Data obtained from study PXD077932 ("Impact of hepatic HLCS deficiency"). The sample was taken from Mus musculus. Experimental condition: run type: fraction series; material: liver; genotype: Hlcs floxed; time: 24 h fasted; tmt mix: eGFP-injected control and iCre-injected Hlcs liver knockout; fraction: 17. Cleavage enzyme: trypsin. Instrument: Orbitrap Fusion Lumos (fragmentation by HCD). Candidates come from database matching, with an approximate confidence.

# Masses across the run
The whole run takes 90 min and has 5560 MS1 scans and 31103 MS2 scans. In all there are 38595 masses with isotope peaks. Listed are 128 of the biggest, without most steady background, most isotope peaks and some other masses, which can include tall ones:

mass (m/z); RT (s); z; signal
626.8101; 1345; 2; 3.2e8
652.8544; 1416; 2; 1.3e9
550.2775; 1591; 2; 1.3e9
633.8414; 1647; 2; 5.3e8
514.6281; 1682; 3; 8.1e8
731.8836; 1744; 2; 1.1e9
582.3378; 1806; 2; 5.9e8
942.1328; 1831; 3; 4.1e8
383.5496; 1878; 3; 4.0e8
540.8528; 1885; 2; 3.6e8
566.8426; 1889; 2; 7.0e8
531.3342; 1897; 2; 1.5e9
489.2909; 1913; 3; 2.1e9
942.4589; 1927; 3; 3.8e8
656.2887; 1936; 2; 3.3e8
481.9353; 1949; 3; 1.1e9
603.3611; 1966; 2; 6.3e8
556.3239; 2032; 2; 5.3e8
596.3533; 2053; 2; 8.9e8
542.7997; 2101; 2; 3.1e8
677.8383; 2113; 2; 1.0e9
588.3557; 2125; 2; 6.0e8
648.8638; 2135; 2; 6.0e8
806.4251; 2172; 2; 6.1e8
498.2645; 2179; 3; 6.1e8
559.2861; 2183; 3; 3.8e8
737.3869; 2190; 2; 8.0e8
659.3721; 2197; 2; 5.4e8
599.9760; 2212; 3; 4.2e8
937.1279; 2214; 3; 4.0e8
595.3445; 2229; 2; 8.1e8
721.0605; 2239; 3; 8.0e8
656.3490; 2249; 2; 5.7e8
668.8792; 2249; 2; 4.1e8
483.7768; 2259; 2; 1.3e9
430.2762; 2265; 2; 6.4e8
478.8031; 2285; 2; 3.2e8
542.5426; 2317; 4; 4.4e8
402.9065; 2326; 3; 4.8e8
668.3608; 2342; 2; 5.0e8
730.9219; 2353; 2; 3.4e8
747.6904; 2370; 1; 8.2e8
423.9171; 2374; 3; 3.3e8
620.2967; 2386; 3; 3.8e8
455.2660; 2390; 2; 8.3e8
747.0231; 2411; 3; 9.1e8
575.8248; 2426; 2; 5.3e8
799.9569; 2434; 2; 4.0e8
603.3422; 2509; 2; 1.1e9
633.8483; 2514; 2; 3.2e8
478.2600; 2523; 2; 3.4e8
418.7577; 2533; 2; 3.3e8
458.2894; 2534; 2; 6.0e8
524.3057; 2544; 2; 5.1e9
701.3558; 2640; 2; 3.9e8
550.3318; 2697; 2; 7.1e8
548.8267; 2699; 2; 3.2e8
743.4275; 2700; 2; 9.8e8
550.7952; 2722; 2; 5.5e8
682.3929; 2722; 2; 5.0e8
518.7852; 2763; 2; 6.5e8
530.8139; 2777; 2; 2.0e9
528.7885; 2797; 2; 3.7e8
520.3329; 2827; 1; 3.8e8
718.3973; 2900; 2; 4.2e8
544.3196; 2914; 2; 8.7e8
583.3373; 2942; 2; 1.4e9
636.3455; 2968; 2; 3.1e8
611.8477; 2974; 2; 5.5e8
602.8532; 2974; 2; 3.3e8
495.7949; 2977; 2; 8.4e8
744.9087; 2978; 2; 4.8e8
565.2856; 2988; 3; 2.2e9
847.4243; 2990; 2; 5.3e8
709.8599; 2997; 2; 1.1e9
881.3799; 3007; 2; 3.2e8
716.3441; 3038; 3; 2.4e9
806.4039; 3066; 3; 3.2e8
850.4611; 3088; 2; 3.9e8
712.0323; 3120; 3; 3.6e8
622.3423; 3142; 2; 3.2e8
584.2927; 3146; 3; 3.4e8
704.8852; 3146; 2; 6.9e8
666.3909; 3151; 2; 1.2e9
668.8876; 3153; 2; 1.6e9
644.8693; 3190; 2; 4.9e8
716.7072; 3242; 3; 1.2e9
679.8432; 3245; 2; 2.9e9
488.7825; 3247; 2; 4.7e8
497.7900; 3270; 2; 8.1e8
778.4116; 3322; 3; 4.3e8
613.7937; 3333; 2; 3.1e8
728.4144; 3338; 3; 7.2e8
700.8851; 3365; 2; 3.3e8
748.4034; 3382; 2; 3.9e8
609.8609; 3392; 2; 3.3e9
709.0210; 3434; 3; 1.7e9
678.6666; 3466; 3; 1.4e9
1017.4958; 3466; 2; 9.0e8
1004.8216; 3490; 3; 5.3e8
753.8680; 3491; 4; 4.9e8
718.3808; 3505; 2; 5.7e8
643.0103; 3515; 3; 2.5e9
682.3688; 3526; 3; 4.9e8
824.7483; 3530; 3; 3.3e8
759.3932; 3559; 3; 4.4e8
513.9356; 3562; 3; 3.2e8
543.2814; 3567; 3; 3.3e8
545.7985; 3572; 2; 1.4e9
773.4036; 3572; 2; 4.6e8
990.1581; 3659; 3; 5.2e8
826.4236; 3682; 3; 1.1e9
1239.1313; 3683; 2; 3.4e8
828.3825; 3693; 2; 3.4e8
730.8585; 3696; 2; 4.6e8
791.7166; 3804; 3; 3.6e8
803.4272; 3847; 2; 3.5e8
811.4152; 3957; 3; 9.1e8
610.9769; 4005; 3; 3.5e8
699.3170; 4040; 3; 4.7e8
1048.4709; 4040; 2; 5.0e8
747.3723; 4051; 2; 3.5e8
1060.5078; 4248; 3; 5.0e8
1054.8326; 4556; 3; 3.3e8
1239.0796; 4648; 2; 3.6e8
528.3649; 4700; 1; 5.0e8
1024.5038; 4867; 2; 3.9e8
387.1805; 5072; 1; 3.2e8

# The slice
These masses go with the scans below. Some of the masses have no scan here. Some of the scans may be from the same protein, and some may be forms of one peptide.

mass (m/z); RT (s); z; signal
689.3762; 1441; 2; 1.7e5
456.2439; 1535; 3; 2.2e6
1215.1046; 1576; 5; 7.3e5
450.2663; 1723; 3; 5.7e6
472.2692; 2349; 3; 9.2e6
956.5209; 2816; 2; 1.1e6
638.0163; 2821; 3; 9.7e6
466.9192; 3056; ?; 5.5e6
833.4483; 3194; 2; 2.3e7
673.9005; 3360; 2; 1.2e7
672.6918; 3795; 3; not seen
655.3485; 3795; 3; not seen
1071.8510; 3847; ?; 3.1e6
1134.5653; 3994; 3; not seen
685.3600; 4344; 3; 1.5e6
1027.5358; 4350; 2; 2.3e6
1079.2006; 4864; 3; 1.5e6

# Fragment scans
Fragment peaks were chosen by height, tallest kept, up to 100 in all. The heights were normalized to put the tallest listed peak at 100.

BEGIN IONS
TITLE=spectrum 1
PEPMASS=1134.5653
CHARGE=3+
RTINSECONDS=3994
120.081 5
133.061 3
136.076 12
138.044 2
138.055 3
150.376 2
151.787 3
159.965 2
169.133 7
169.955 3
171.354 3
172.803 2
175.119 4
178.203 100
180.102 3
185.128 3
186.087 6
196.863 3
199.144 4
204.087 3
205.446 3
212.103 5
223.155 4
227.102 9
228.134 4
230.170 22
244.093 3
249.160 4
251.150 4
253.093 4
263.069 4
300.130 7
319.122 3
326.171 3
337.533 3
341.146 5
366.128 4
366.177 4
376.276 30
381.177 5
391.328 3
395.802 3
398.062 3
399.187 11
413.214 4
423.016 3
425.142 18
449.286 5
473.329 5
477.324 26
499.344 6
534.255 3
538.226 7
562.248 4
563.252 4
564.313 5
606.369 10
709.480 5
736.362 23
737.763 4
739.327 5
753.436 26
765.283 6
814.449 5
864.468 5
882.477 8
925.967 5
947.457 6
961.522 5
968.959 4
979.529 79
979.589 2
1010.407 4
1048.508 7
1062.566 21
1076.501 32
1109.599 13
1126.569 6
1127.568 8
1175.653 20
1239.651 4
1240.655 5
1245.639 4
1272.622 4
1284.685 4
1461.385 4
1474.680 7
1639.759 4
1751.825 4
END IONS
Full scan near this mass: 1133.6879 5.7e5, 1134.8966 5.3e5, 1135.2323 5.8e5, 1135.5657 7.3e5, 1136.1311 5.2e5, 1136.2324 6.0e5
ID: VVLHDGDPNEPVSDYINANIIM[Oxidation]PEFETK[TMT6plex], probability 99%
From: Tyrosine-protein phosphatase non-receptor type 11 (Ptpn11, P35235)
What each peak is: 120.08 [Imm-F], 136.08 [Imm-Y], 199.14 [b2], 230.17 [tag ion], 300.13 [int. NAN], 326.17 [int. EPV], 341.15 [int. PNE], 366.13 [int. SDY], 366.18 [int. LHD], 376.28 [y1], 399.19 [int. PVSD], 413.21 [int. INAN], 425.14 [int. HDGD], 449.29 [b4], 477.32 [y2], 562.25 [int. PVSDY], 564.31 [b5], 606.37 [y3], 736.36 [b7], 753.44 [y4], 864.47 [y5-H2O], 882.48 [y5], 947.46 [b9], 961.52 [y6-H2O], 979.53 [y6], 1048.51 [a10], 1062.57 [y7-CH4SO], 1076.50 [b10], 1126.57 [y7], 1127.57 [y7 13C], 1175.65 [y8-CH4SO], 1239.65 [y8], 1240.66 [y8 13C], 1272.62 [b12], 1474.68 [b14]

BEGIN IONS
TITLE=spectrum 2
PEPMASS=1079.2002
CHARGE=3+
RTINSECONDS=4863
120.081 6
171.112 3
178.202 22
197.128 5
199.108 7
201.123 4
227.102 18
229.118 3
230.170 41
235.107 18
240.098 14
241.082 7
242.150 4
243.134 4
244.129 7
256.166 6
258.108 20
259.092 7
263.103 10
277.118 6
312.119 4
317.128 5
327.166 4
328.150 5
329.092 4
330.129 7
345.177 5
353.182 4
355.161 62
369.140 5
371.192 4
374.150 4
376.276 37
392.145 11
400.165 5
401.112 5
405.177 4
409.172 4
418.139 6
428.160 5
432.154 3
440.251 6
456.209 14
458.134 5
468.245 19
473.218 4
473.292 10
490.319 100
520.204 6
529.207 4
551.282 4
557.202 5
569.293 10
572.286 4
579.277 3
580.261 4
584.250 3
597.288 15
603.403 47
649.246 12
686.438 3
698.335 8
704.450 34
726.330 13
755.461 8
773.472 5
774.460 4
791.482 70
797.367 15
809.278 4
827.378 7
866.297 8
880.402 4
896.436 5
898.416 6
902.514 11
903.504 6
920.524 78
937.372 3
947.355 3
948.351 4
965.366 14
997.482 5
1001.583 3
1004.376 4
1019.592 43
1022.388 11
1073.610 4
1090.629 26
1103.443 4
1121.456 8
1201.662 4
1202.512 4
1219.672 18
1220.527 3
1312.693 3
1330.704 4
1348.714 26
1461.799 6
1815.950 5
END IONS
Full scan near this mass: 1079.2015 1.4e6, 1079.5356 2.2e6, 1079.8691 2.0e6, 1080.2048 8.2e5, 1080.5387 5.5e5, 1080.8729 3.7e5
ID: DFEQEC[Carbamidomethyl]GVGVVVTPEQIEEAVESTINK[TMT6plex], probability 99%
From: Glutamine--tRNA ligase (Qars1, Q8BML9)
What each peak is: 120.08 [Imm-F], 171.11 [int. AV], 199.11 [int. TP], 201.12 [int. VT], 227.10 [int. PE], 229.12 [int. VE], 230.17 [tag ion], 235.11 [a2], 240.10 [int. EQ-H2O], 241.08 [int. EE-H2O], 242.15 [int. QI], 243.13 [int. IE], 256.17 [int. VGV], 258.11 [int. EQ], 259.09 [int. EE], 263.10 [b2], 277.12 [int. FE], 312.12 [int. EEA-H2O], 317.13 [int. C[Carbamidomethyl]GV], 328.15 [int. TPE], 330.13 [int. EEA], 353.18 [int. EQI-H2O], 355.16 [int. PEQ], 371.19 [int. EQI], 374.15 [int. C[Carbamidomethyl]GVG], 376.28 [y1], 392.15 [b3], 405.18 [int. FEQ], 418.14 [int. QEC[Carbamidomethyl]], 456.21 [int. TPEQ], 468.25 [int. PEQI], 473.29 [y2-NH3], 490.32 [y2], 520.20 [b4], 597.29 [int. PEQIE], 603.40 [y3], 649.25 [b5], 686.44 [y4-H2O], 704.45 [y4], 726.33 [int. PEQIEE], 773.47 [y5-H2O], 774.46 [y5-NH3], 791.48 [y5], 809.28 [b6], 866.30 [b7], 902.51 [y6-H2O], 903.50 [y6-NH3], 920.52 [y6], 937.37 [a8], 947.36 [b8-H2O], 948.35 [b8-H2O 13C], 965.37 [b8], 1001.58 [y7-H2O], 1004.38 [b9-H2O], 1019.59 [y7], 1022.39 [b9], 1073.61 [y8-NH3], 1090.63 [y8], 1103.44 [b10-H2O], 1121.46 [b10], 1201.66 [y9-H2O], 1202.51 [b11-H2O], 1219.67 [y9], 1220.53 [b11], 1330.70 [y10-H2O], 1348.71 [y10], 1461.80 [y11], 1815.95 [y14]

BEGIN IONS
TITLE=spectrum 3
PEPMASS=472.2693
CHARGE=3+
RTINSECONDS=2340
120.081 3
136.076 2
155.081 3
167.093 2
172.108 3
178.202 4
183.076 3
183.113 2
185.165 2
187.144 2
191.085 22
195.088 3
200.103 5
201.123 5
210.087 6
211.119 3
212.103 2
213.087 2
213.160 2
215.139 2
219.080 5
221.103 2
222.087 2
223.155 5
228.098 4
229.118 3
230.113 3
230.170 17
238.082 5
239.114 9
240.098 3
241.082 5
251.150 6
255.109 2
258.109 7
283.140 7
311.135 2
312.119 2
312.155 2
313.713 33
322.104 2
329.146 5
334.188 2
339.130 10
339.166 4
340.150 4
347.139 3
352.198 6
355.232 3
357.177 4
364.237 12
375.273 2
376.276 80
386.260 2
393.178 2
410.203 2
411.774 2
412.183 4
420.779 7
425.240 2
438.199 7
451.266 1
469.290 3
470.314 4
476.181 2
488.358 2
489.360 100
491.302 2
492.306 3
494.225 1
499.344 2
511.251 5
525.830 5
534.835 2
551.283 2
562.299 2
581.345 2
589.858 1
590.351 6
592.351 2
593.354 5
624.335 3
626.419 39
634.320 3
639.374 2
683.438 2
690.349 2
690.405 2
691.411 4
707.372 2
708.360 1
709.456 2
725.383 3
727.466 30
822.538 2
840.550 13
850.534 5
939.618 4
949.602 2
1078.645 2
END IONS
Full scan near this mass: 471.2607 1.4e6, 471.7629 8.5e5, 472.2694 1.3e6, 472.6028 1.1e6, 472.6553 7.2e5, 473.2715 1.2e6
ID: M[Oxidation]AQEVLTHLK[TMT6plex], probability 99%
From: Exportin-1 (Xpo1, Q6P5F9)
What each peak is: 155.08 [b2-CH4SO], 172.11 [int. AQ-CO], 185.17 [int. VL-CO], 187.14 [int. LT-CO], 191.09 [a2], 200.10 [int. AQ], 201.12 [int. EV-CO], 211.12 [int. TH-CO], 213.16 [int. VL], 215.14 [int. LT], 219.08 [b2], 221.10 [int. TH-H2O], 223.16 [int. HL-CO], 229.12 [int. EV], 230.11 [int. QE-CO], 230.17 [tag ion], 239.11 [int. TH], 240.10 [int. QE-H2O], 251.15 [int. HL], 258.11 [int. QE], 283.14 [b3-CH4SO], 311.14 [int. AQE-H2O], 313.71 [y3²⁺], 329.15 [int. AQE], 334.19 [int. LTH-H2O], 339.17 [int. QEV-H2O], 347.14 [b3], 352.20 [int. LTH], 355.23 [y4-H2O²⁺], 357.18 [int. QEV], 364.24 [y4²⁺], 376.28 [y1], 411.77 [y5-H2O²⁺], 412.18 [b4-CH4SO], 420.78 [y5²⁺], 451.27 [int. VLTH], 470.31 [y6²⁺], 476.18 [b4], 489.36 [y2], 511.25 [b5-CH4SO], 525.83 [y7-H2O²⁺], 534.84 [y7²⁺], 589.86 [y8-H2O²⁺], 590.35 [y8-NH3²⁺], 624.34 [b6-CH4SO], 626.42 [y3], 709.46 [y4-H2O], 725.38 [b7-CH4SO], 727.47 [y4], 822.54 [y5-H2O], 840.55 [y5], 939.62 [y6]

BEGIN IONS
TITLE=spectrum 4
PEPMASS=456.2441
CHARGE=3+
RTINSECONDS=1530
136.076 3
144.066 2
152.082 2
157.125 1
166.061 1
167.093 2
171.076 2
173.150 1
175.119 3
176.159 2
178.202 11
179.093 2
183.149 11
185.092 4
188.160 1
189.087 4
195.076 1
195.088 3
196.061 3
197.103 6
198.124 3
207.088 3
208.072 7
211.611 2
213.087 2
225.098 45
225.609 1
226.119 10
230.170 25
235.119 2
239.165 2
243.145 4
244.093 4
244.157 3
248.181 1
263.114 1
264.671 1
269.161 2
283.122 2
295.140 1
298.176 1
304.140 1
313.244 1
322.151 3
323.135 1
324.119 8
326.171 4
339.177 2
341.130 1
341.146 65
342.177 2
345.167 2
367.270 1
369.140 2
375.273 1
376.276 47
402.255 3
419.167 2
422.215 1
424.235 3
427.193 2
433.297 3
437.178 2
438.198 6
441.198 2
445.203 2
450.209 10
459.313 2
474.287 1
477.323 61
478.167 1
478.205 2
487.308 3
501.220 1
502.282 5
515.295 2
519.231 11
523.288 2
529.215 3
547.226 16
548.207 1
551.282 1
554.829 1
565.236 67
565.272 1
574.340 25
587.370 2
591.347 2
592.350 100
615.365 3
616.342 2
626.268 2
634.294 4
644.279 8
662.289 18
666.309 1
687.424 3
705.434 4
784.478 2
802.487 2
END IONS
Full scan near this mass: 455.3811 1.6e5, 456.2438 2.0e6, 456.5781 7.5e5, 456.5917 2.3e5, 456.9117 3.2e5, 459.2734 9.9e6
ID: SHPQDPIDTK[TMT6plex], probability 99%
From: Glutamine--tRNA ligase (Qars1, Q8BML9)
What each peak is: 185.09 [int. DP-CO], 197.10 [a2], 198.12 [int. PQ-CO], 207.09 [b2-H2O], 213.09 [int. DP], 225.10 [b2], 225.61 [b4²⁺], 226.12 [int. PQ], 230.17 [tag ion], 235.12 [int. HP], 239.17 [y2²⁺], 244.09 [int. QD], 283.12 [b5²⁺], 304.14 [b3-H2O], 322.15 [b3], 323.14 [b6-NH3²⁺], 326.17 [int. DPI], 341.15 [int. PQD], 376.28 [y1], 422.22 [a4], 438.20 [int. PQDP], 441.20 [int. DPID], 450.21 [b4], 459.31 [y2-H2O], 477.32 [y2], 478.21 [int. HPQD], 523.29 [y7²⁺], 547.23 [b5-H2O], 548.21 [b5-NH3], 551.28 [int. PQDPI], 565.24 [b5], 574.34 [y3-H2O], 592.35 [y3], 634.29 [a6], 644.28 [b6-H2O], 662.29 [b6], 666.31 [int. PQDPID], 687.42 [y4-H2O], 705.43 [y4], 784.48 [y5-H2O], 802.49 [y5]

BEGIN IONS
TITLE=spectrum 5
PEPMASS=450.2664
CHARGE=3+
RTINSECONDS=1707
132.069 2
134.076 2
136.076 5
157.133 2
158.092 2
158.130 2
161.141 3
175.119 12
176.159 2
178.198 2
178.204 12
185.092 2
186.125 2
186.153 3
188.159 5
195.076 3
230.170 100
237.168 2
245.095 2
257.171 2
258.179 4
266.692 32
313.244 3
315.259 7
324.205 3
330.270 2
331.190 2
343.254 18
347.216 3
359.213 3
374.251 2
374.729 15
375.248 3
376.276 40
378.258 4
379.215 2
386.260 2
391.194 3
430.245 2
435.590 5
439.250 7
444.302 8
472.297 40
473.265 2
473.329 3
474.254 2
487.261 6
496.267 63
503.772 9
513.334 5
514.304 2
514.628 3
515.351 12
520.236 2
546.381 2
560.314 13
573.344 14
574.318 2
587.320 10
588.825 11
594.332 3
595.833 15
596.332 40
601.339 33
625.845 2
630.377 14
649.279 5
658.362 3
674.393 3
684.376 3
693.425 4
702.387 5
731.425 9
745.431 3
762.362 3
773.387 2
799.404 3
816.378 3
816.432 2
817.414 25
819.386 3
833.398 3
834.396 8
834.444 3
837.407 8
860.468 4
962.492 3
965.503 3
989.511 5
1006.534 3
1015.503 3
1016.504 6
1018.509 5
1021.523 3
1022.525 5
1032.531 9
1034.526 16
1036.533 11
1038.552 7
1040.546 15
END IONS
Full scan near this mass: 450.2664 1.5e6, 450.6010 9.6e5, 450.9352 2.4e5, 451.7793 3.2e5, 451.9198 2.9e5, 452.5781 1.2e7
ID: [TMT6plex]-LEETDRK[TMT6plex], probability 99%
From: Glutamine--tRNA ligase (Qars1, Q8BML9)
What each peak is: 230.17 [tag ion], 258.18 [y2-NH3²⁺], 266.69 [y2²⁺], 315.26 [a1], 324.21 [y3²⁺], 343.25 [b1], 374.73 [y4²⁺], 376.28 [y1], 430.25 [y5-H2O²⁺], 439.25 [y5²⁺], 444.30 [a2], 472.30 [b2], 487.26 [b6²⁺], 503.77 [y6²⁺], 515.35 [y2-NH3], 573.34 [a3], 601.34 [b3], 630.38 [y3-NH3], 674.39 [a4], 684.38 [b4-H2O], 702.39 [b4], 731.43 [y4-NH3], 799.40 [b5-H2O], 817.41 [b5], 860.47 [y5-NH3], 989.51 [y6-NH3], 1006.53 [y6]

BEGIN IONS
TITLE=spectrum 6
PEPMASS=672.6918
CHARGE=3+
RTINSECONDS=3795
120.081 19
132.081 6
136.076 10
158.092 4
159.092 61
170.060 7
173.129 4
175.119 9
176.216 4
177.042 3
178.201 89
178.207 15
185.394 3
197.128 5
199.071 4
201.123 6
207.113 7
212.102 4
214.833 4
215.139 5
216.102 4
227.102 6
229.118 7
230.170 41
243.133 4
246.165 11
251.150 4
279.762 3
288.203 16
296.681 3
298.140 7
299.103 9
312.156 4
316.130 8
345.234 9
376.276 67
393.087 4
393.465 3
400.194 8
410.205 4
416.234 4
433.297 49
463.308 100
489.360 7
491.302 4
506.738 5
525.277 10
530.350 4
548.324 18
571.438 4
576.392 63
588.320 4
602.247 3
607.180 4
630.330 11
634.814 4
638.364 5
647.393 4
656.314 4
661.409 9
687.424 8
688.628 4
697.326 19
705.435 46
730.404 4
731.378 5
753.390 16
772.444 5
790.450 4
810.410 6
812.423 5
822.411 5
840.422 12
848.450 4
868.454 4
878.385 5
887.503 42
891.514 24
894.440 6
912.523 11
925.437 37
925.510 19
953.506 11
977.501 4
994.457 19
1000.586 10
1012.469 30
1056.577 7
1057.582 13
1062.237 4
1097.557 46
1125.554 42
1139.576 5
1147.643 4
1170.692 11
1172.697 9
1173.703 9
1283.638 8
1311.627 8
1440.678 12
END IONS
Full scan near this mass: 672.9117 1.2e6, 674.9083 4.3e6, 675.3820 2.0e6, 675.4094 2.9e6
ID: GDARPAEIDSLWEISK[TMT6plex], probability 99%
From: NADH dehydrogenase [ubiquinone] flavoprotein 1, mitochondrial (Ndufv1, Q91YT0)
What each peak is: 159.09 [Imm-W], 173.13 [int. SL-CO], 201.12 [int. SL], 215.14 [int. EI-CO], 229.12 [int. ID], 230.17 [tag ion], 243.13 [int. EI], 298.14 [int. PAE], 316.13 [int. WE], 376.28 [y1], 400.19 [b4], 463.31 [y2], 506.74 [b10²⁺], 576.39 [y3], 656.31 [b12²⁺], 687.42 [y4-H2O], 697.33 [b7], 705.44 [y4], 810.41 [b8], 891.51 [y5], 925.44 [b9], 994.46 [b10-H2O], 1012.47 [b10], 1097.56 [a11], 1125.55 [b11], 1283.64 [a12], 1311.63 [b12], 1440.68 [b13]

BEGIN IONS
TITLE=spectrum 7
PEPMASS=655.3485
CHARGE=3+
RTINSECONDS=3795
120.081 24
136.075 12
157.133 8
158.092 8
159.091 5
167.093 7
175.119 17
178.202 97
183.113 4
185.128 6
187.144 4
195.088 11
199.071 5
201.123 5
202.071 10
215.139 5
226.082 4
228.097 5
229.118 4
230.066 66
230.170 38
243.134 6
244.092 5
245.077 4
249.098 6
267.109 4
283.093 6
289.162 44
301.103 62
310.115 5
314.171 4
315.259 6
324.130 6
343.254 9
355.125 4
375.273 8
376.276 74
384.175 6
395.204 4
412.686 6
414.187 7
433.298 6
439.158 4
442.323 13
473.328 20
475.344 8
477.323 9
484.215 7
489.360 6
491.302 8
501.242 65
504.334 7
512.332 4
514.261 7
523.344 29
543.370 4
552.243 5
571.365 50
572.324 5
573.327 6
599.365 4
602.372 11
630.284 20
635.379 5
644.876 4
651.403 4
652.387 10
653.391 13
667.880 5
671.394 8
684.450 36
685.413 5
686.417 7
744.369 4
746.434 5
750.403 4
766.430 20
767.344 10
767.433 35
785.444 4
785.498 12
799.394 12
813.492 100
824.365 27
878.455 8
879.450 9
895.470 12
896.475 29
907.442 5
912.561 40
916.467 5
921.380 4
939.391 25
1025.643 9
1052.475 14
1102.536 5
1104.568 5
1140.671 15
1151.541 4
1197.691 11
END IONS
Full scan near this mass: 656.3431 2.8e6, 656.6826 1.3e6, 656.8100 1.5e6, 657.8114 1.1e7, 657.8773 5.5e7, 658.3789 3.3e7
ID: [TMT6plex]-LVELEVLDGHEPDGGR, probability 99%
From: Peroxisomal succinyl-coenzyme A thioesterase (Acot4, Q8BWN8)
What each peak is: 158.09 [y1-NH3], 175.12 [y1], 230.17 [tag ion], 289.16 [y3], 310.12 [int. DGH], 315.26 [a1], 324.13 [int. GHE], 343.25 [b1], 384.18 [y7²⁺], 412.69 [y8²⁺], 439.16 [int. DGHE], 442.32 [b2], 484.22 [y5-NH3], 501.24 [y5], 543.37 [a3], 571.37 [b3], 630.28 [y6], 667.88 [b10²⁺], 684.45 [b4], 767.34 [y7], 785.50 [a5], 813.49 [b5], 824.37 [y8], 895.47 [b15²⁺], 912.56 [b6], 921.38 [y9-H2O], 939.39 [y9], 1025.64 [b7], 1052.48 [y10], 1140.67 [b8], 1151.54 [y11], 1197.69 [b9]

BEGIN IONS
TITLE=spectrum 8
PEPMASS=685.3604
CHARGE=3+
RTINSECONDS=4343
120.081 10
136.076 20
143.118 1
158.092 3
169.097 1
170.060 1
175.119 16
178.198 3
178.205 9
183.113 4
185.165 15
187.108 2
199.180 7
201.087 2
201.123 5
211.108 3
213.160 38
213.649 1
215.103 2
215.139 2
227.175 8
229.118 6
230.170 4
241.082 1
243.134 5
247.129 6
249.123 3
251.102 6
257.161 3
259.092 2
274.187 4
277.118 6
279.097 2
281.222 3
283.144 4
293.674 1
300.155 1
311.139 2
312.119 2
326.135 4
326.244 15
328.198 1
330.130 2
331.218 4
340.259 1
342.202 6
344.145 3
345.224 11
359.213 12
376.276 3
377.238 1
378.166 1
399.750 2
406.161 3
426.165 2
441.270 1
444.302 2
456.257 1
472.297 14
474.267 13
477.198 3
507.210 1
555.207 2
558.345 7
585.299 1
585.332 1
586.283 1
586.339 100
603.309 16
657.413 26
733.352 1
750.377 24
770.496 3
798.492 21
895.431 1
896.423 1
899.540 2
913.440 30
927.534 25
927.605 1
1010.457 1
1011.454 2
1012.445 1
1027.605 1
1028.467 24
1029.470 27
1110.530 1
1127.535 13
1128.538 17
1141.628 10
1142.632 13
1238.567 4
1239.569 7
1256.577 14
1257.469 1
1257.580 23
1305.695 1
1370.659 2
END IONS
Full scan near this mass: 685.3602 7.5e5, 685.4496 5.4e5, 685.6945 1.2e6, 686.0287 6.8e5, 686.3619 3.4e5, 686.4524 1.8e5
ID: [TMT6plex]-ELNVIEVDYFEEAVR, probability 99%
From: Peroxisomal succinyl-coenzyme A thioesterase (Acot4, Q8BWN8)
What each peak is: 120.08 [Imm-F], 136.08 [Imm-Y], 158.09 [y1-NH3], 175.12 [y1], 185.17 [int. VI-CO], 187.11 [int. VD-CO], 201.09 [int. EA], 201.12 [int. EV-CO], 211.11 [int. EV-H2O], 213.16 [int. VI], 215.10 [int. VD], 215.14 [int. IE-CO], 229.12 [int. EV], 230.17 [tag ion], 241.08 [int. EE-H2O], 243.13 [int. IE], 249.12 [int. FE-CO], 251.10 [int. DY-CO], 257.16 [y2-NH3], 259.09 [int. EE], 274.19 [y2], 277.12 [int. FE], 279.10 [int. DY], 283.14 [int. YF-CO], 300.16 [int. EAV], 311.14 [int. YF], 312.12 [int. EEA-H2O], 326.14 [int. EVD-H2O], 328.20 [y3-NH3], 330.13 [int. EEA], 331.22 [a1], 342.20 [int. VIE], 344.15 [int. EVD], 345.22 [y3], 359.21 [b1], 378.17 [int. VDY], 406.16 [int. FEE], 426.17 [int. DYF], 441.27 [int. VIEV], 444.30 [a2], 456.26 [y4-H2O], 472.30 [b2], 474.27 [y4], 477.20 [int. FEEA], 507.21 [int. EVDY], 555.21 [int. DYFE], 558.35 [a3], 585.30 [y5-H2O], 586.28 [y5-NH3], 586.34 [b3], 603.31 [y5], 733.35 [y6-NH3], 750.38 [y6], 770.50 [a5], 798.49 [b5], 895.43 [y7-H2O], 899.54 [a6], 913.44 [y7], 927.53 [b6], 1010.46 [y8-H2O], 1028.47 [y8], 1029.47 [y8 13C], 1127.54 [y9], 1128.54 [y9 13C], 1141.63 [b8], 1142.63 [b8 13C], 1238.57 [y10-H2O], 1256.58 [y10]

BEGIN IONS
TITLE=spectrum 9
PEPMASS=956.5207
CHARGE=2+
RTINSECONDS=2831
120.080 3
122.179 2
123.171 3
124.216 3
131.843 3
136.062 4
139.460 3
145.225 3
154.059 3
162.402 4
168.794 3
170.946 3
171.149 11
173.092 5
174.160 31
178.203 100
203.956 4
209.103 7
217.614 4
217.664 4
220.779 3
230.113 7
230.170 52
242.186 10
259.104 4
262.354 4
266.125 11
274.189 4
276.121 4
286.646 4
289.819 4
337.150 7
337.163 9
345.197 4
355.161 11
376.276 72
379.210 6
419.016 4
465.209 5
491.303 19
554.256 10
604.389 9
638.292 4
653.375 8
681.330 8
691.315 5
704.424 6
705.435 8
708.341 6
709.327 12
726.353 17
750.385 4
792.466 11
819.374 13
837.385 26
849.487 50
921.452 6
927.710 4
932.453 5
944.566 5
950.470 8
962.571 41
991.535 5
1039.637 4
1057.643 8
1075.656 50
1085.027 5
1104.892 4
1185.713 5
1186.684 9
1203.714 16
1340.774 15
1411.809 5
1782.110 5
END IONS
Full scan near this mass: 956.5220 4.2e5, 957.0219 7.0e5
ID: EAATQAHQILGSTIDK[TMT6plex], probability 99%
From: Glutamine--tRNA ligase (Qars1, Q8BML9)
What each peak is: 173.09 [a2], 209.10 [int. AH], 230.11 [int. TQ], 230.17 [tag ion], 266.13 [int. HQ], 337.16 [int. QAH], 355.16 [b4-H2O], 376.28 [y1], 379.21 [int. HQI], 491.30 [y2], 554.26 [b6-H2O], 604.39 [y3], 681.33 [a7], 691.32 [b7-H2O], 705.44 [y4], 709.33 [b7], 792.47 [y5], 819.37 [b8-H2O], 837.39 [b8], 849.49 [y6], 932.45 [b9-H2O], 944.57 [y7-H2O], 950.47 [b9], 962.57 [y7], 1057.64 [y8-H2O], 1075.66 [y8], 1185.71 [y9-H2O], 1186.68 [y9-NH3], 1203.71 [y9], 1340.77 [y10], 1411.81 [y11]

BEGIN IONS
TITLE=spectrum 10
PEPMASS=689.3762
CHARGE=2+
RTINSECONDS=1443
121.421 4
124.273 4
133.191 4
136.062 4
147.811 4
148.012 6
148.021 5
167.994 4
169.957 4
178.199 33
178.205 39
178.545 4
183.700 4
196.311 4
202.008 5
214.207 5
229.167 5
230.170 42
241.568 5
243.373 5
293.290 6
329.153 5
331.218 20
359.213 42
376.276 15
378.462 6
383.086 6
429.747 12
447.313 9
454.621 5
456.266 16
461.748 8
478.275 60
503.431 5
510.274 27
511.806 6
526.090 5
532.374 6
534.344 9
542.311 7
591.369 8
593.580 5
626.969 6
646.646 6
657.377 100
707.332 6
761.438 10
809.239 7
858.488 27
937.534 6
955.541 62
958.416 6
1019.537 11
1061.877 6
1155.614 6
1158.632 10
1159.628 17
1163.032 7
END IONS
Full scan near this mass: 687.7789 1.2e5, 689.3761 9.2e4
ID: [TMT6plex]-EPPGSM[Oxidation]SAK[TMT6plex], probability 65%
From: Round spermatid basic protein 1-like (Rsbn1l, D3Z0K6), if the peptide is right
What each peak is: 230.17 [tag ion], 331.22 [a1], 359.21 [b1], 376.28 [y1], 429.75 [y7-CH4SO²⁺], 447.31 [y2], 456.27 [b2], 461.75 [y7²⁺], 478.28 [y8-CH4SO²⁺], 510.27 [y8²⁺], 534.34 [y3], 657.38 [parent-CH4SO²⁺], 761.44 [y6-CH4SO], 858.49 [y7-CH4SO], 955.54 [y8-CH4SO], 1019.54 [y8]

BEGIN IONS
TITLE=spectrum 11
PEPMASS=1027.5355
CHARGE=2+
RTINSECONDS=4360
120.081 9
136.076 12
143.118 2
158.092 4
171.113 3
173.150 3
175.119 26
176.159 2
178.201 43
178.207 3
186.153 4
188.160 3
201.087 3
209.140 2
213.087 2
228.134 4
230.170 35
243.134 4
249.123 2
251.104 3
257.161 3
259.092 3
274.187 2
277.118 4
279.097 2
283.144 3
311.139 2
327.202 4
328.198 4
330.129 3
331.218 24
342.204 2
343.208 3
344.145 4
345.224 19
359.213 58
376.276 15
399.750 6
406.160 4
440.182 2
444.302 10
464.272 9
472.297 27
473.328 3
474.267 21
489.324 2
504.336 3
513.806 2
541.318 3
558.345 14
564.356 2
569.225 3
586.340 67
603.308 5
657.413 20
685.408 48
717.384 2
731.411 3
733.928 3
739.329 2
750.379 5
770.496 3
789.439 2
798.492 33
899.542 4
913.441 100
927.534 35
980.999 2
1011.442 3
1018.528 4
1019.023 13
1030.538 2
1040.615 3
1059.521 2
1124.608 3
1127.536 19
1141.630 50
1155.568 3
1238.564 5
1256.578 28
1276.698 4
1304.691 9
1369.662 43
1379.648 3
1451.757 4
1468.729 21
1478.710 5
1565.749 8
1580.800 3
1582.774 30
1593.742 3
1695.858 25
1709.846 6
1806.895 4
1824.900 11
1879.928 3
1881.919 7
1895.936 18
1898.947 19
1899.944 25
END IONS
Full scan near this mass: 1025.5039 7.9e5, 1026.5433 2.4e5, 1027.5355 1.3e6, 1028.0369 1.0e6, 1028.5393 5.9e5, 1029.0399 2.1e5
The same neutral mass as scan 8, at another charge and at about the same time. The peaks in common include scan 8's y2, y3, y4, y5, y6, y7, y9 and y10.
ID: [TMT6plex]-ELNVIEVDYFEEAVR, probability 99%
From: Peroxisomal succinyl-coenzyme A thioesterase (Acot4, Q8BWN8)
What each peak is: 120.08 [Imm-F], 136.08 [Imm-Y], 143.12 [int. AV-CO], 158.09 [y1-NH3], 171.11 [int. AV], 175.12 [y1], 201.09 [int. EA], 228.13 [int. LN], 230.17 [tag ion], 243.13 [int. IE], 249.12 [int. FE-CO], 251.10 [int. DY-CO], 257.16 [y2-NH3], 259.09 [int. EE], 274.19 [y2], 277.12 [int. FE], 279.10 [int. DY], 283.14 [int. YF-CO], 311.14 [int. YF], 327.20 [int. LNV], 328.20 [y3-NH3], 330.13 [int. EEA], 331.22 [a1], 342.20 [int. VIE], 344.15 [int. EVD], 345.22 [y3], 359.21 [b1], 406.16 [int. FEE], 440.18 [int. YFE], 444.30 [a2], 472.30 [b2], 474.27 [y4], 558.35 [a3], 569.23 [int. YFEE], 586.34 [b3], 603.31 [y5], 657.41 [a4], 685.41 [b4], 750.38 [y6], 770.50 [a5], 798.49 [b5], 899.54 [a6], 913.44 [y7], 927.53 [b6], 1011.44 [y8-NH3], 1018.53 [parent-H2O²⁺], 1019.02 [parent-NH3²⁺], 1124.61 [b8-NH3], 1127.54 [y9], 1141.63 [b8], 1238.56 [y10-H2O], 1256.58 [y10], 1276.70 [a9], 1304.69 [b9], 1369.66 [y11], 1451.76 [b10], 1468.73 [y12], 1565.75 [y13-NH3], 1580.80 [b11], 1582.77 [y13], 1695.86 [y14], 1709.85 [b12]

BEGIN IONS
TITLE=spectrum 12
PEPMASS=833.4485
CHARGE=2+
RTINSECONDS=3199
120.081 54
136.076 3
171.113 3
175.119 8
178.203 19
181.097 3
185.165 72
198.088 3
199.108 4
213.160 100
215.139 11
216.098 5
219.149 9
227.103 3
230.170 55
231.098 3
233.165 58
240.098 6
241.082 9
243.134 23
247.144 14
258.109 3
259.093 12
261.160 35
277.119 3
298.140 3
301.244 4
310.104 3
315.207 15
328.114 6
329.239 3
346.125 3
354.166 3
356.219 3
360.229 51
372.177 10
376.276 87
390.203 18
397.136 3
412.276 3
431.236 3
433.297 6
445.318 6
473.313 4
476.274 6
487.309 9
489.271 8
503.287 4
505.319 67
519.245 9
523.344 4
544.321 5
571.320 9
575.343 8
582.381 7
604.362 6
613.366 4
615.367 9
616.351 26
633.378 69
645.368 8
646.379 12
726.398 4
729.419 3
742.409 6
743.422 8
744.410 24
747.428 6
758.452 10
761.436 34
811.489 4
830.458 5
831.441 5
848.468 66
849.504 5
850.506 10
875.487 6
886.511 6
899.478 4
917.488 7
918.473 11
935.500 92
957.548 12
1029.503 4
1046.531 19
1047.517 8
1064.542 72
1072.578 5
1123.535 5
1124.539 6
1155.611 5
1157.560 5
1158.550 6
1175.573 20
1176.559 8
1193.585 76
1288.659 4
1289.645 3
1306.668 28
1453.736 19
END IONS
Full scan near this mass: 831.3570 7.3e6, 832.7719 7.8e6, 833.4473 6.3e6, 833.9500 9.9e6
ID: IVFLEESSQQEK[TMT6plex], probability 99%
From: Guanine deaminase (Gda, Q9R111)
What each peak is: 120.08 [Imm-F], 185.17 [a2], 198.09 [int. SQ-H2O], 213.16 [b2], 215.14 [int. LE-CO], 216.10 [int. SQ], 219.15 [int. VF-CO], 230.17 [tag ion], 231.10 [int. EE-CO], 233.17 [int. FL-CO], 240.10 [int. QE-H2O], 241.08 [int. EE-H2O], 243.13 [int. LE], 247.14 [int. VF], 258.11 [int. QE], 259.09 [int. EE], 261.16 [int. FL], 328.11 [int. EES-H2O], 346.13 [int. EES], 354.17 [int. LEE-H2O], 360.23 [b3], 372.18 [int. LEE], 376.28 [y1], 390.20 [int. FLE], 445.32 [a4], 473.31 [b4], 487.31 [y2-H2O], 489.27 [int. VFLE], 505.32 [y2], 519.25 [int. FLEE], 615.37 [y3-H2O], 616.35 [y3-NH3], 633.38 [y3], 743.42 [y4-H2O], 744.41 [y4-NH3], 761.44 [y4], 830.46 [y5-H2O], 831.44 [y5-NH3], 848.47 [y5], 917.49 [y6-H2O], 918.47 [y6-NH3], 935.50 [y6], 1046.53 [y7-H2O], 1047.52 [y7-NH3], 1064.54 [y7], 1175.57 [y8-H2O], 1176.56 [y8-NH3], 1193.59 [y8], 1288.66 [y9-H2O], 1289.65 [y9-NH3], 1306.67 [y9], 1453.74 [y10]

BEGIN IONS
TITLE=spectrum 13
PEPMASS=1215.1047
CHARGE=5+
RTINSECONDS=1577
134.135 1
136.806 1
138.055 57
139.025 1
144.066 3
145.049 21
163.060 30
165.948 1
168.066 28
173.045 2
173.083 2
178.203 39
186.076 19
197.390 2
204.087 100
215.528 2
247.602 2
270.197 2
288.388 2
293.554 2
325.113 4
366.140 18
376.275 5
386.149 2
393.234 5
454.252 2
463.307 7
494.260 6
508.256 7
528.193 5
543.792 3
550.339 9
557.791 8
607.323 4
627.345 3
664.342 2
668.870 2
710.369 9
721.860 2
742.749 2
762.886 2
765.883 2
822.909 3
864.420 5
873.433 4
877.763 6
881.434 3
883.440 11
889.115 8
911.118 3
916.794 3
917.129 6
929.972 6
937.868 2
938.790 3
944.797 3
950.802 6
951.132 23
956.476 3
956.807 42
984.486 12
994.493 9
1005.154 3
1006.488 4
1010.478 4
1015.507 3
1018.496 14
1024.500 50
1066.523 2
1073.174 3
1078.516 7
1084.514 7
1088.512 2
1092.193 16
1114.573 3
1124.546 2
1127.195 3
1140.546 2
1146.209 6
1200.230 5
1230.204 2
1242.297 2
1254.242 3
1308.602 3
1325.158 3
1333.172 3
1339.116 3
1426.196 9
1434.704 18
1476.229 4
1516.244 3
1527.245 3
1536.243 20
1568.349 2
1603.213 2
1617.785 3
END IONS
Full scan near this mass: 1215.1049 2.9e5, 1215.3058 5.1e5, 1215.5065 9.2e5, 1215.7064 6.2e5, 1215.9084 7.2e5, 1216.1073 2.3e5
ID: [TMT6plex]-YPHNHHVVNNTLEGNC[Carbamidomethyl]SSK[TMT6plex] plus an N-glycan near 3406 Da; its composition is open, probability 90%
From: N-acetylglucosamine-6-sulfatase (Gns, Q8BFR4)
What each peak is: 138.06 [HexNAc fragment], 144.07 [HexNAc fragment], 168.07 [HexNAc-2H2O], 186.08 [HexNAc-H2O], 204.09 [HexNAc], 366.14 [HexHexNAc], 376.28 [y1], 393.23 [b1], 463.31 [y2], 508.26 [b6²⁺], 528.19 [Hex2HexNAc], 550.34 [y3], 557.79 [b7²⁺], 607.32 [b8²⁺], 627.35 [b3], 664.34 [b9²⁺], 710.37 [y4], 762.89 [b11-H2O²⁺], 881.43 [y6], 889.12 [Y0³⁺], 956.81 [Y1³⁺], 1010.48 [y7], 1015.51 [b6], 1024.50 [Y2³⁺], 1078.52 [Y3³⁺], 1114.57 [b7], 1333.17 [Y0²⁺], 1536.24 [Y2²⁺]

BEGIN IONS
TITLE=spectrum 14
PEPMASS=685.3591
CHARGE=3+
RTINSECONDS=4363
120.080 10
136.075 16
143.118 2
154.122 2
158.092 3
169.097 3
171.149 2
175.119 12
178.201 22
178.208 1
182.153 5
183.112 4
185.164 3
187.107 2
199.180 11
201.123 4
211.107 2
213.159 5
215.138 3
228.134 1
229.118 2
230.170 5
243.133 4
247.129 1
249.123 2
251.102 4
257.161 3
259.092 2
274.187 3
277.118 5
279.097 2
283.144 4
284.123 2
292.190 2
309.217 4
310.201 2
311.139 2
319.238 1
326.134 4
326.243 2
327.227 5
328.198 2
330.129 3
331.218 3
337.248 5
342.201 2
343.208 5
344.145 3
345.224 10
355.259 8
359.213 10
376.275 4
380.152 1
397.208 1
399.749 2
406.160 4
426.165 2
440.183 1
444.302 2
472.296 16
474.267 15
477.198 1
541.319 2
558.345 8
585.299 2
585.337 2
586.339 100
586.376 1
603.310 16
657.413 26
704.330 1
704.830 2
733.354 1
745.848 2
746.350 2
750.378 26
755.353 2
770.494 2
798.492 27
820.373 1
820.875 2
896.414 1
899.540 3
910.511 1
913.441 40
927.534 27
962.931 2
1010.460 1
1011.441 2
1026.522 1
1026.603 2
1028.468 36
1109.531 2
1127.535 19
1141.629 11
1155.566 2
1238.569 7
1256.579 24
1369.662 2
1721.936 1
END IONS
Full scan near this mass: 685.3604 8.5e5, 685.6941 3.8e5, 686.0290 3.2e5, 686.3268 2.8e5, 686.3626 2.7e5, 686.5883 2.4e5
The same neutral mass as scan 11, in a different charge state and at about the same time. Shared peaks include that scan's y3, y4, y5, y6, y7, y9, y10 and y11.
ID: [TMT6plex]-ELNVIEVDYFEEAVR, probability 99%
From: Peroxisomal succinyl-coenzyme A thioesterase (Acot4, Q8BWN8)
What each peak is: 120.08 [Imm-F], 136.08 [Imm-Y], 158.09 [y1-NH3], 175.12 [y1], 185.16 [int. VI-CO], 201.12 [int. EV-CO], 211.11 [int. EV-H2O], 213.16 [int. VI], 215.14 [int. IE-CO], 228.13 [int. LN], 229.12 [int. EV], 230.17 [tag ion], 243.13 [int. IE], 249.12 [int. FE-CO], 251.10 [int. DY-CO], 257.16 [y2-NH3], 259.09 [int. EE], 274.19 [y2], 277.12 [int. FE], 279.10 [int. DY], 283.14 [int. YF-CO], 311.14 [int. YF], 326.13 [int. EVD-H2O], 328.20 [y3-NH3], 330.13 [int. EEA], 331.22 [a1], 342.20 [int. VIE], 344.15 [int. EVD], 345.22 [y3], 359.21 [b1], 406.16 [int. FEE], 426.17 [int. DYF], 440.18 [int. YFE], 444.30 [a2], 472.30 [b2], 474.27 [y4], 477.20 [int. FEEA], 558.35 [a3], 585.30 [y5-H2O], 586.34 [b3], 603.31 [y5], 733.35 [y6-NH3], 750.38 [y6], 770.49 [a5], 798.49 [b5], 896.41 [y7-NH3], 899.54 [a6], 910.51 [b6-NH3], 913.44 [y7], 927.53 [b6], 1010.46 [y8-H2O], 1011.44 [y8-NH3], 1026.60 [b7], 1028.47 [y8], 1109.53 [y9-H2O], 1127.54 [y9], 1141.63 [b8], 1238.57 [y10-H2O], 1256.58 [y10], 1369.66 [y11]

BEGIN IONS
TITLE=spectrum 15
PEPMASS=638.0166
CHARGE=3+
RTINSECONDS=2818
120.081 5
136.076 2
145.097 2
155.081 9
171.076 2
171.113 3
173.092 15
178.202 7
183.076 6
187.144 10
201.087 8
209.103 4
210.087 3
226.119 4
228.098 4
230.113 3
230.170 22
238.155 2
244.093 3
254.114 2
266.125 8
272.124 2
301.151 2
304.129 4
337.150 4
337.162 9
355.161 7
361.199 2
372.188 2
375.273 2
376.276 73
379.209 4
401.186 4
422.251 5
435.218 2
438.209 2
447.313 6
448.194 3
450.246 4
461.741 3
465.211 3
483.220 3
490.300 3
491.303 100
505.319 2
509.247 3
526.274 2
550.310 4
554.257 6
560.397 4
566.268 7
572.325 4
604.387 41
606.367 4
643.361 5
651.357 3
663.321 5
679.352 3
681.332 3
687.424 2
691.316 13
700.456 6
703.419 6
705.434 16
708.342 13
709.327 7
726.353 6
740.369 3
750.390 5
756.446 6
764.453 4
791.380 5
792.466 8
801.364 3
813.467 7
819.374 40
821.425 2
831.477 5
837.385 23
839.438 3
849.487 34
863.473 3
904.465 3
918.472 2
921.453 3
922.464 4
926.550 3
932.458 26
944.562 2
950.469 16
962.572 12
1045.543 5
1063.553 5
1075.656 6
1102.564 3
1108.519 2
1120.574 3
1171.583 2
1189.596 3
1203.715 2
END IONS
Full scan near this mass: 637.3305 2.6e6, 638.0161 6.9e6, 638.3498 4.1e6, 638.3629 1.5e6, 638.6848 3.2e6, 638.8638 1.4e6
Same neutral mass as scan 9, in a different charge state and at about the same time. Recurring here: that scan's y2, y3, y4, y5, y6, y7, y8 and y9.
ID: EAATQAHQILGSTIDK[TMT6plex], probability 99%
From: Glutamine--tRNA ligase (Qars1, Q8BML9)
What each peak is: 171.11 [int. LG], 173.09 [a2], 183.08 [b2-H2O], 201.09 [b2], 209.10 [int. AH], 230.11 [int. TQ], 230.17 [tag ion], 254.11 [b3-H2O], 266.13 [int. HQ], 272.12 [b3], 301.15 [int. ATQ], 337.16 [int. QAH], 372.19 [int. AATQ], 376.28 [y1], 379.21 [int. HQI], 438.21 [int. TQAH], 450.25 [int. AHQI], 483.22 [b5-H2O], 491.30 [y2], 554.26 [b6-H2O], 604.39 [y3], 681.33 [a7], 687.42 [y4-H2O], 691.32 [b7-H2O], 705.43 [y4], 709.33 [b7], 792.47 [y5], 819.37 [b8-H2O], 831.48 [y6-H2O], 837.39 [b8], 849.49 [y6], 932.46 [b9-H2O], 944.56 [y7-H2O], 950.47 [b9], 962.57 [y7], 1045.54 [b10-H2O], 1063.55 [b10], 1075.66 [y8], 1102.56 [b11-H2O], 1120.57 [b11], 1189.60 [b12-H2O], 1203.72 [y9]

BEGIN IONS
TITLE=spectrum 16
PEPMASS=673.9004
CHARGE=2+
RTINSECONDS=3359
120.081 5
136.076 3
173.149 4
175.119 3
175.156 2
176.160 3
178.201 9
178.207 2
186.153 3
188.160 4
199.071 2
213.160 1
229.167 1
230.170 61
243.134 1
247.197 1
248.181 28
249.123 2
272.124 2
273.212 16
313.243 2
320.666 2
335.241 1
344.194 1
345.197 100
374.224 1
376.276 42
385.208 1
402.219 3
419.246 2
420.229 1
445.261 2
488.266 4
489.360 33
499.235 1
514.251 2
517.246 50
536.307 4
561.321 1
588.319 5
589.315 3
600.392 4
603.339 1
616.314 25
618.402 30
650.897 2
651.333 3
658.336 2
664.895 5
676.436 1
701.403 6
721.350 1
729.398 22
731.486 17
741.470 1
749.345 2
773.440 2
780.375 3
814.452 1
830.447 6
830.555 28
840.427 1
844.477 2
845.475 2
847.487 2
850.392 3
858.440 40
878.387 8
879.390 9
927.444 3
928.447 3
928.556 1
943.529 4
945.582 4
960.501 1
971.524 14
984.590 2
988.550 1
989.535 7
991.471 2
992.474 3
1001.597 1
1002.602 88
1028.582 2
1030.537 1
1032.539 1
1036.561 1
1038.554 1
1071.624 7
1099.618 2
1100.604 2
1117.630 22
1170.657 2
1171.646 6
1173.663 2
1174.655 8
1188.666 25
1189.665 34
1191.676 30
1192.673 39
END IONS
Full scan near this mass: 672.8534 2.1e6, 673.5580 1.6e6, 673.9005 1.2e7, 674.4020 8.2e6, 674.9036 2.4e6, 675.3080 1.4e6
ID: [TMT6plex]-N[Deamidated]GDVIELK[TMT6plex], probability 99%
From: Tyrosine-protein phosphatase non-receptor type 11 (Ptpn11, P35235)
What each peak is: 213.16 [int. VI], 230.17 [tag ion], 243.13 [int. IE], 272.12 [int. GDV], 345.20 [b1], 374.22 [a2], 376.28 [y1], 385.21 [int. GDVI], 402.22 [b2], 489.36 [y2], 499.24 [b3-H2O], 517.25 [b3], 588.32 [a4], 600.39 [y3-H2O], 616.31 [b4], 618.40 [y3], 664.90 [parent-H2O²⁺], 701.40 [a5], 729.40 [b5], 731.49 [y4], 830.45 [a6], 830.56 [y5], 840.43 [b6-H2O], 858.44 [b6], 928.56 [y6-NH3], 943.53 [a7], 945.58 [y6], 971.52 [b7], 984.59 [y7-H2O], 1002.60 [y7]

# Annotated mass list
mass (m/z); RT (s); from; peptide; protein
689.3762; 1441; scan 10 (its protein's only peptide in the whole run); [TMT6plex]-EPPGSM[Oxidation]SAK[TMT6plex] (uncertain); Rsbn1l, if the peptide is right (rests on one peptide)
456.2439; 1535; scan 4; SHPQDPIDTK[TMT6plex]; Qars1
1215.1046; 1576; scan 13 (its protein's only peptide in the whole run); [TMT6plex]-YPHNHHVVNNTLEGNC[Carbamidomethyl]SSK[TMT6plex] carrying about 3406 Da of N-glycan of unsettled composition; Gns (rests on one peptide)
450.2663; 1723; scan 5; [TMT6plex]-LEETDRK[TMT6plex]; Qars1
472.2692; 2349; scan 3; M[Oxidation]AQEVLTHLK[TMT6plex]; Xpo1
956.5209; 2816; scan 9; EAATQAHQILGSTIDK[TMT6plex]; Qars1
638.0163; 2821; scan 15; EAATQAHQILGSTIDK[TMT6plex]; Qars1
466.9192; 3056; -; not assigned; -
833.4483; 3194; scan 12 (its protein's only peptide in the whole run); IVFLEESSQQEK[TMT6plex]; Gda (rests on one peptide)
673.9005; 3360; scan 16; [TMT6plex]-N[Deamidated]GDVIELK[TMT6plex]; Ptpn11
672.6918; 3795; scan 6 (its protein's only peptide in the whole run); GDARPAEIDSLWEISK[TMT6plex]; Ndufv1 (rests on one peptide)
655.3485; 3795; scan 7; [TMT6plex]-LVELEVLDGHEPDGGR; Acot4
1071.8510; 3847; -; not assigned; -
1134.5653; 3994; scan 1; VVLHDGDPNEPVSDYINANIIM[Oxidation]PEFETK[TMT6plex]; Ptpn11
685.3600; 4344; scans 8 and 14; [TMT6plex]-ELNVIEVDYFEEAVR; Acot4
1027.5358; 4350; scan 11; [TMT6plex]-ELNVIEVDYFEEAVR; Acot4
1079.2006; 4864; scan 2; DFEQEC[Carbamidomethyl]GVGVVVTPEQIEEAVESTINK[TMT6plex]; Qars1

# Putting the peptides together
- Scans 1 and 16: 2 peptides of Tyrosine-protein phosphatase non-receptor type 11 (Ptpn11, P35235). These scans cover residues 92-99 and 290-317 of its 593 residues.
- Scans 2, 4, 5, 9 and 15: 4 peptides of Glutamine--tRNA ligase (Qars1, Q8BML9). These scans cover residues 35-50, 96-132 and 196-202 of its 775 residues.
- Scans 7, 8, 11 and 14: 2 peptides of Peroxisomal succinyl-coenzyme A thioesterase (Acot4, Q8BWN8). These scans cover residues 103-118 and 199-213 of its 421 residues.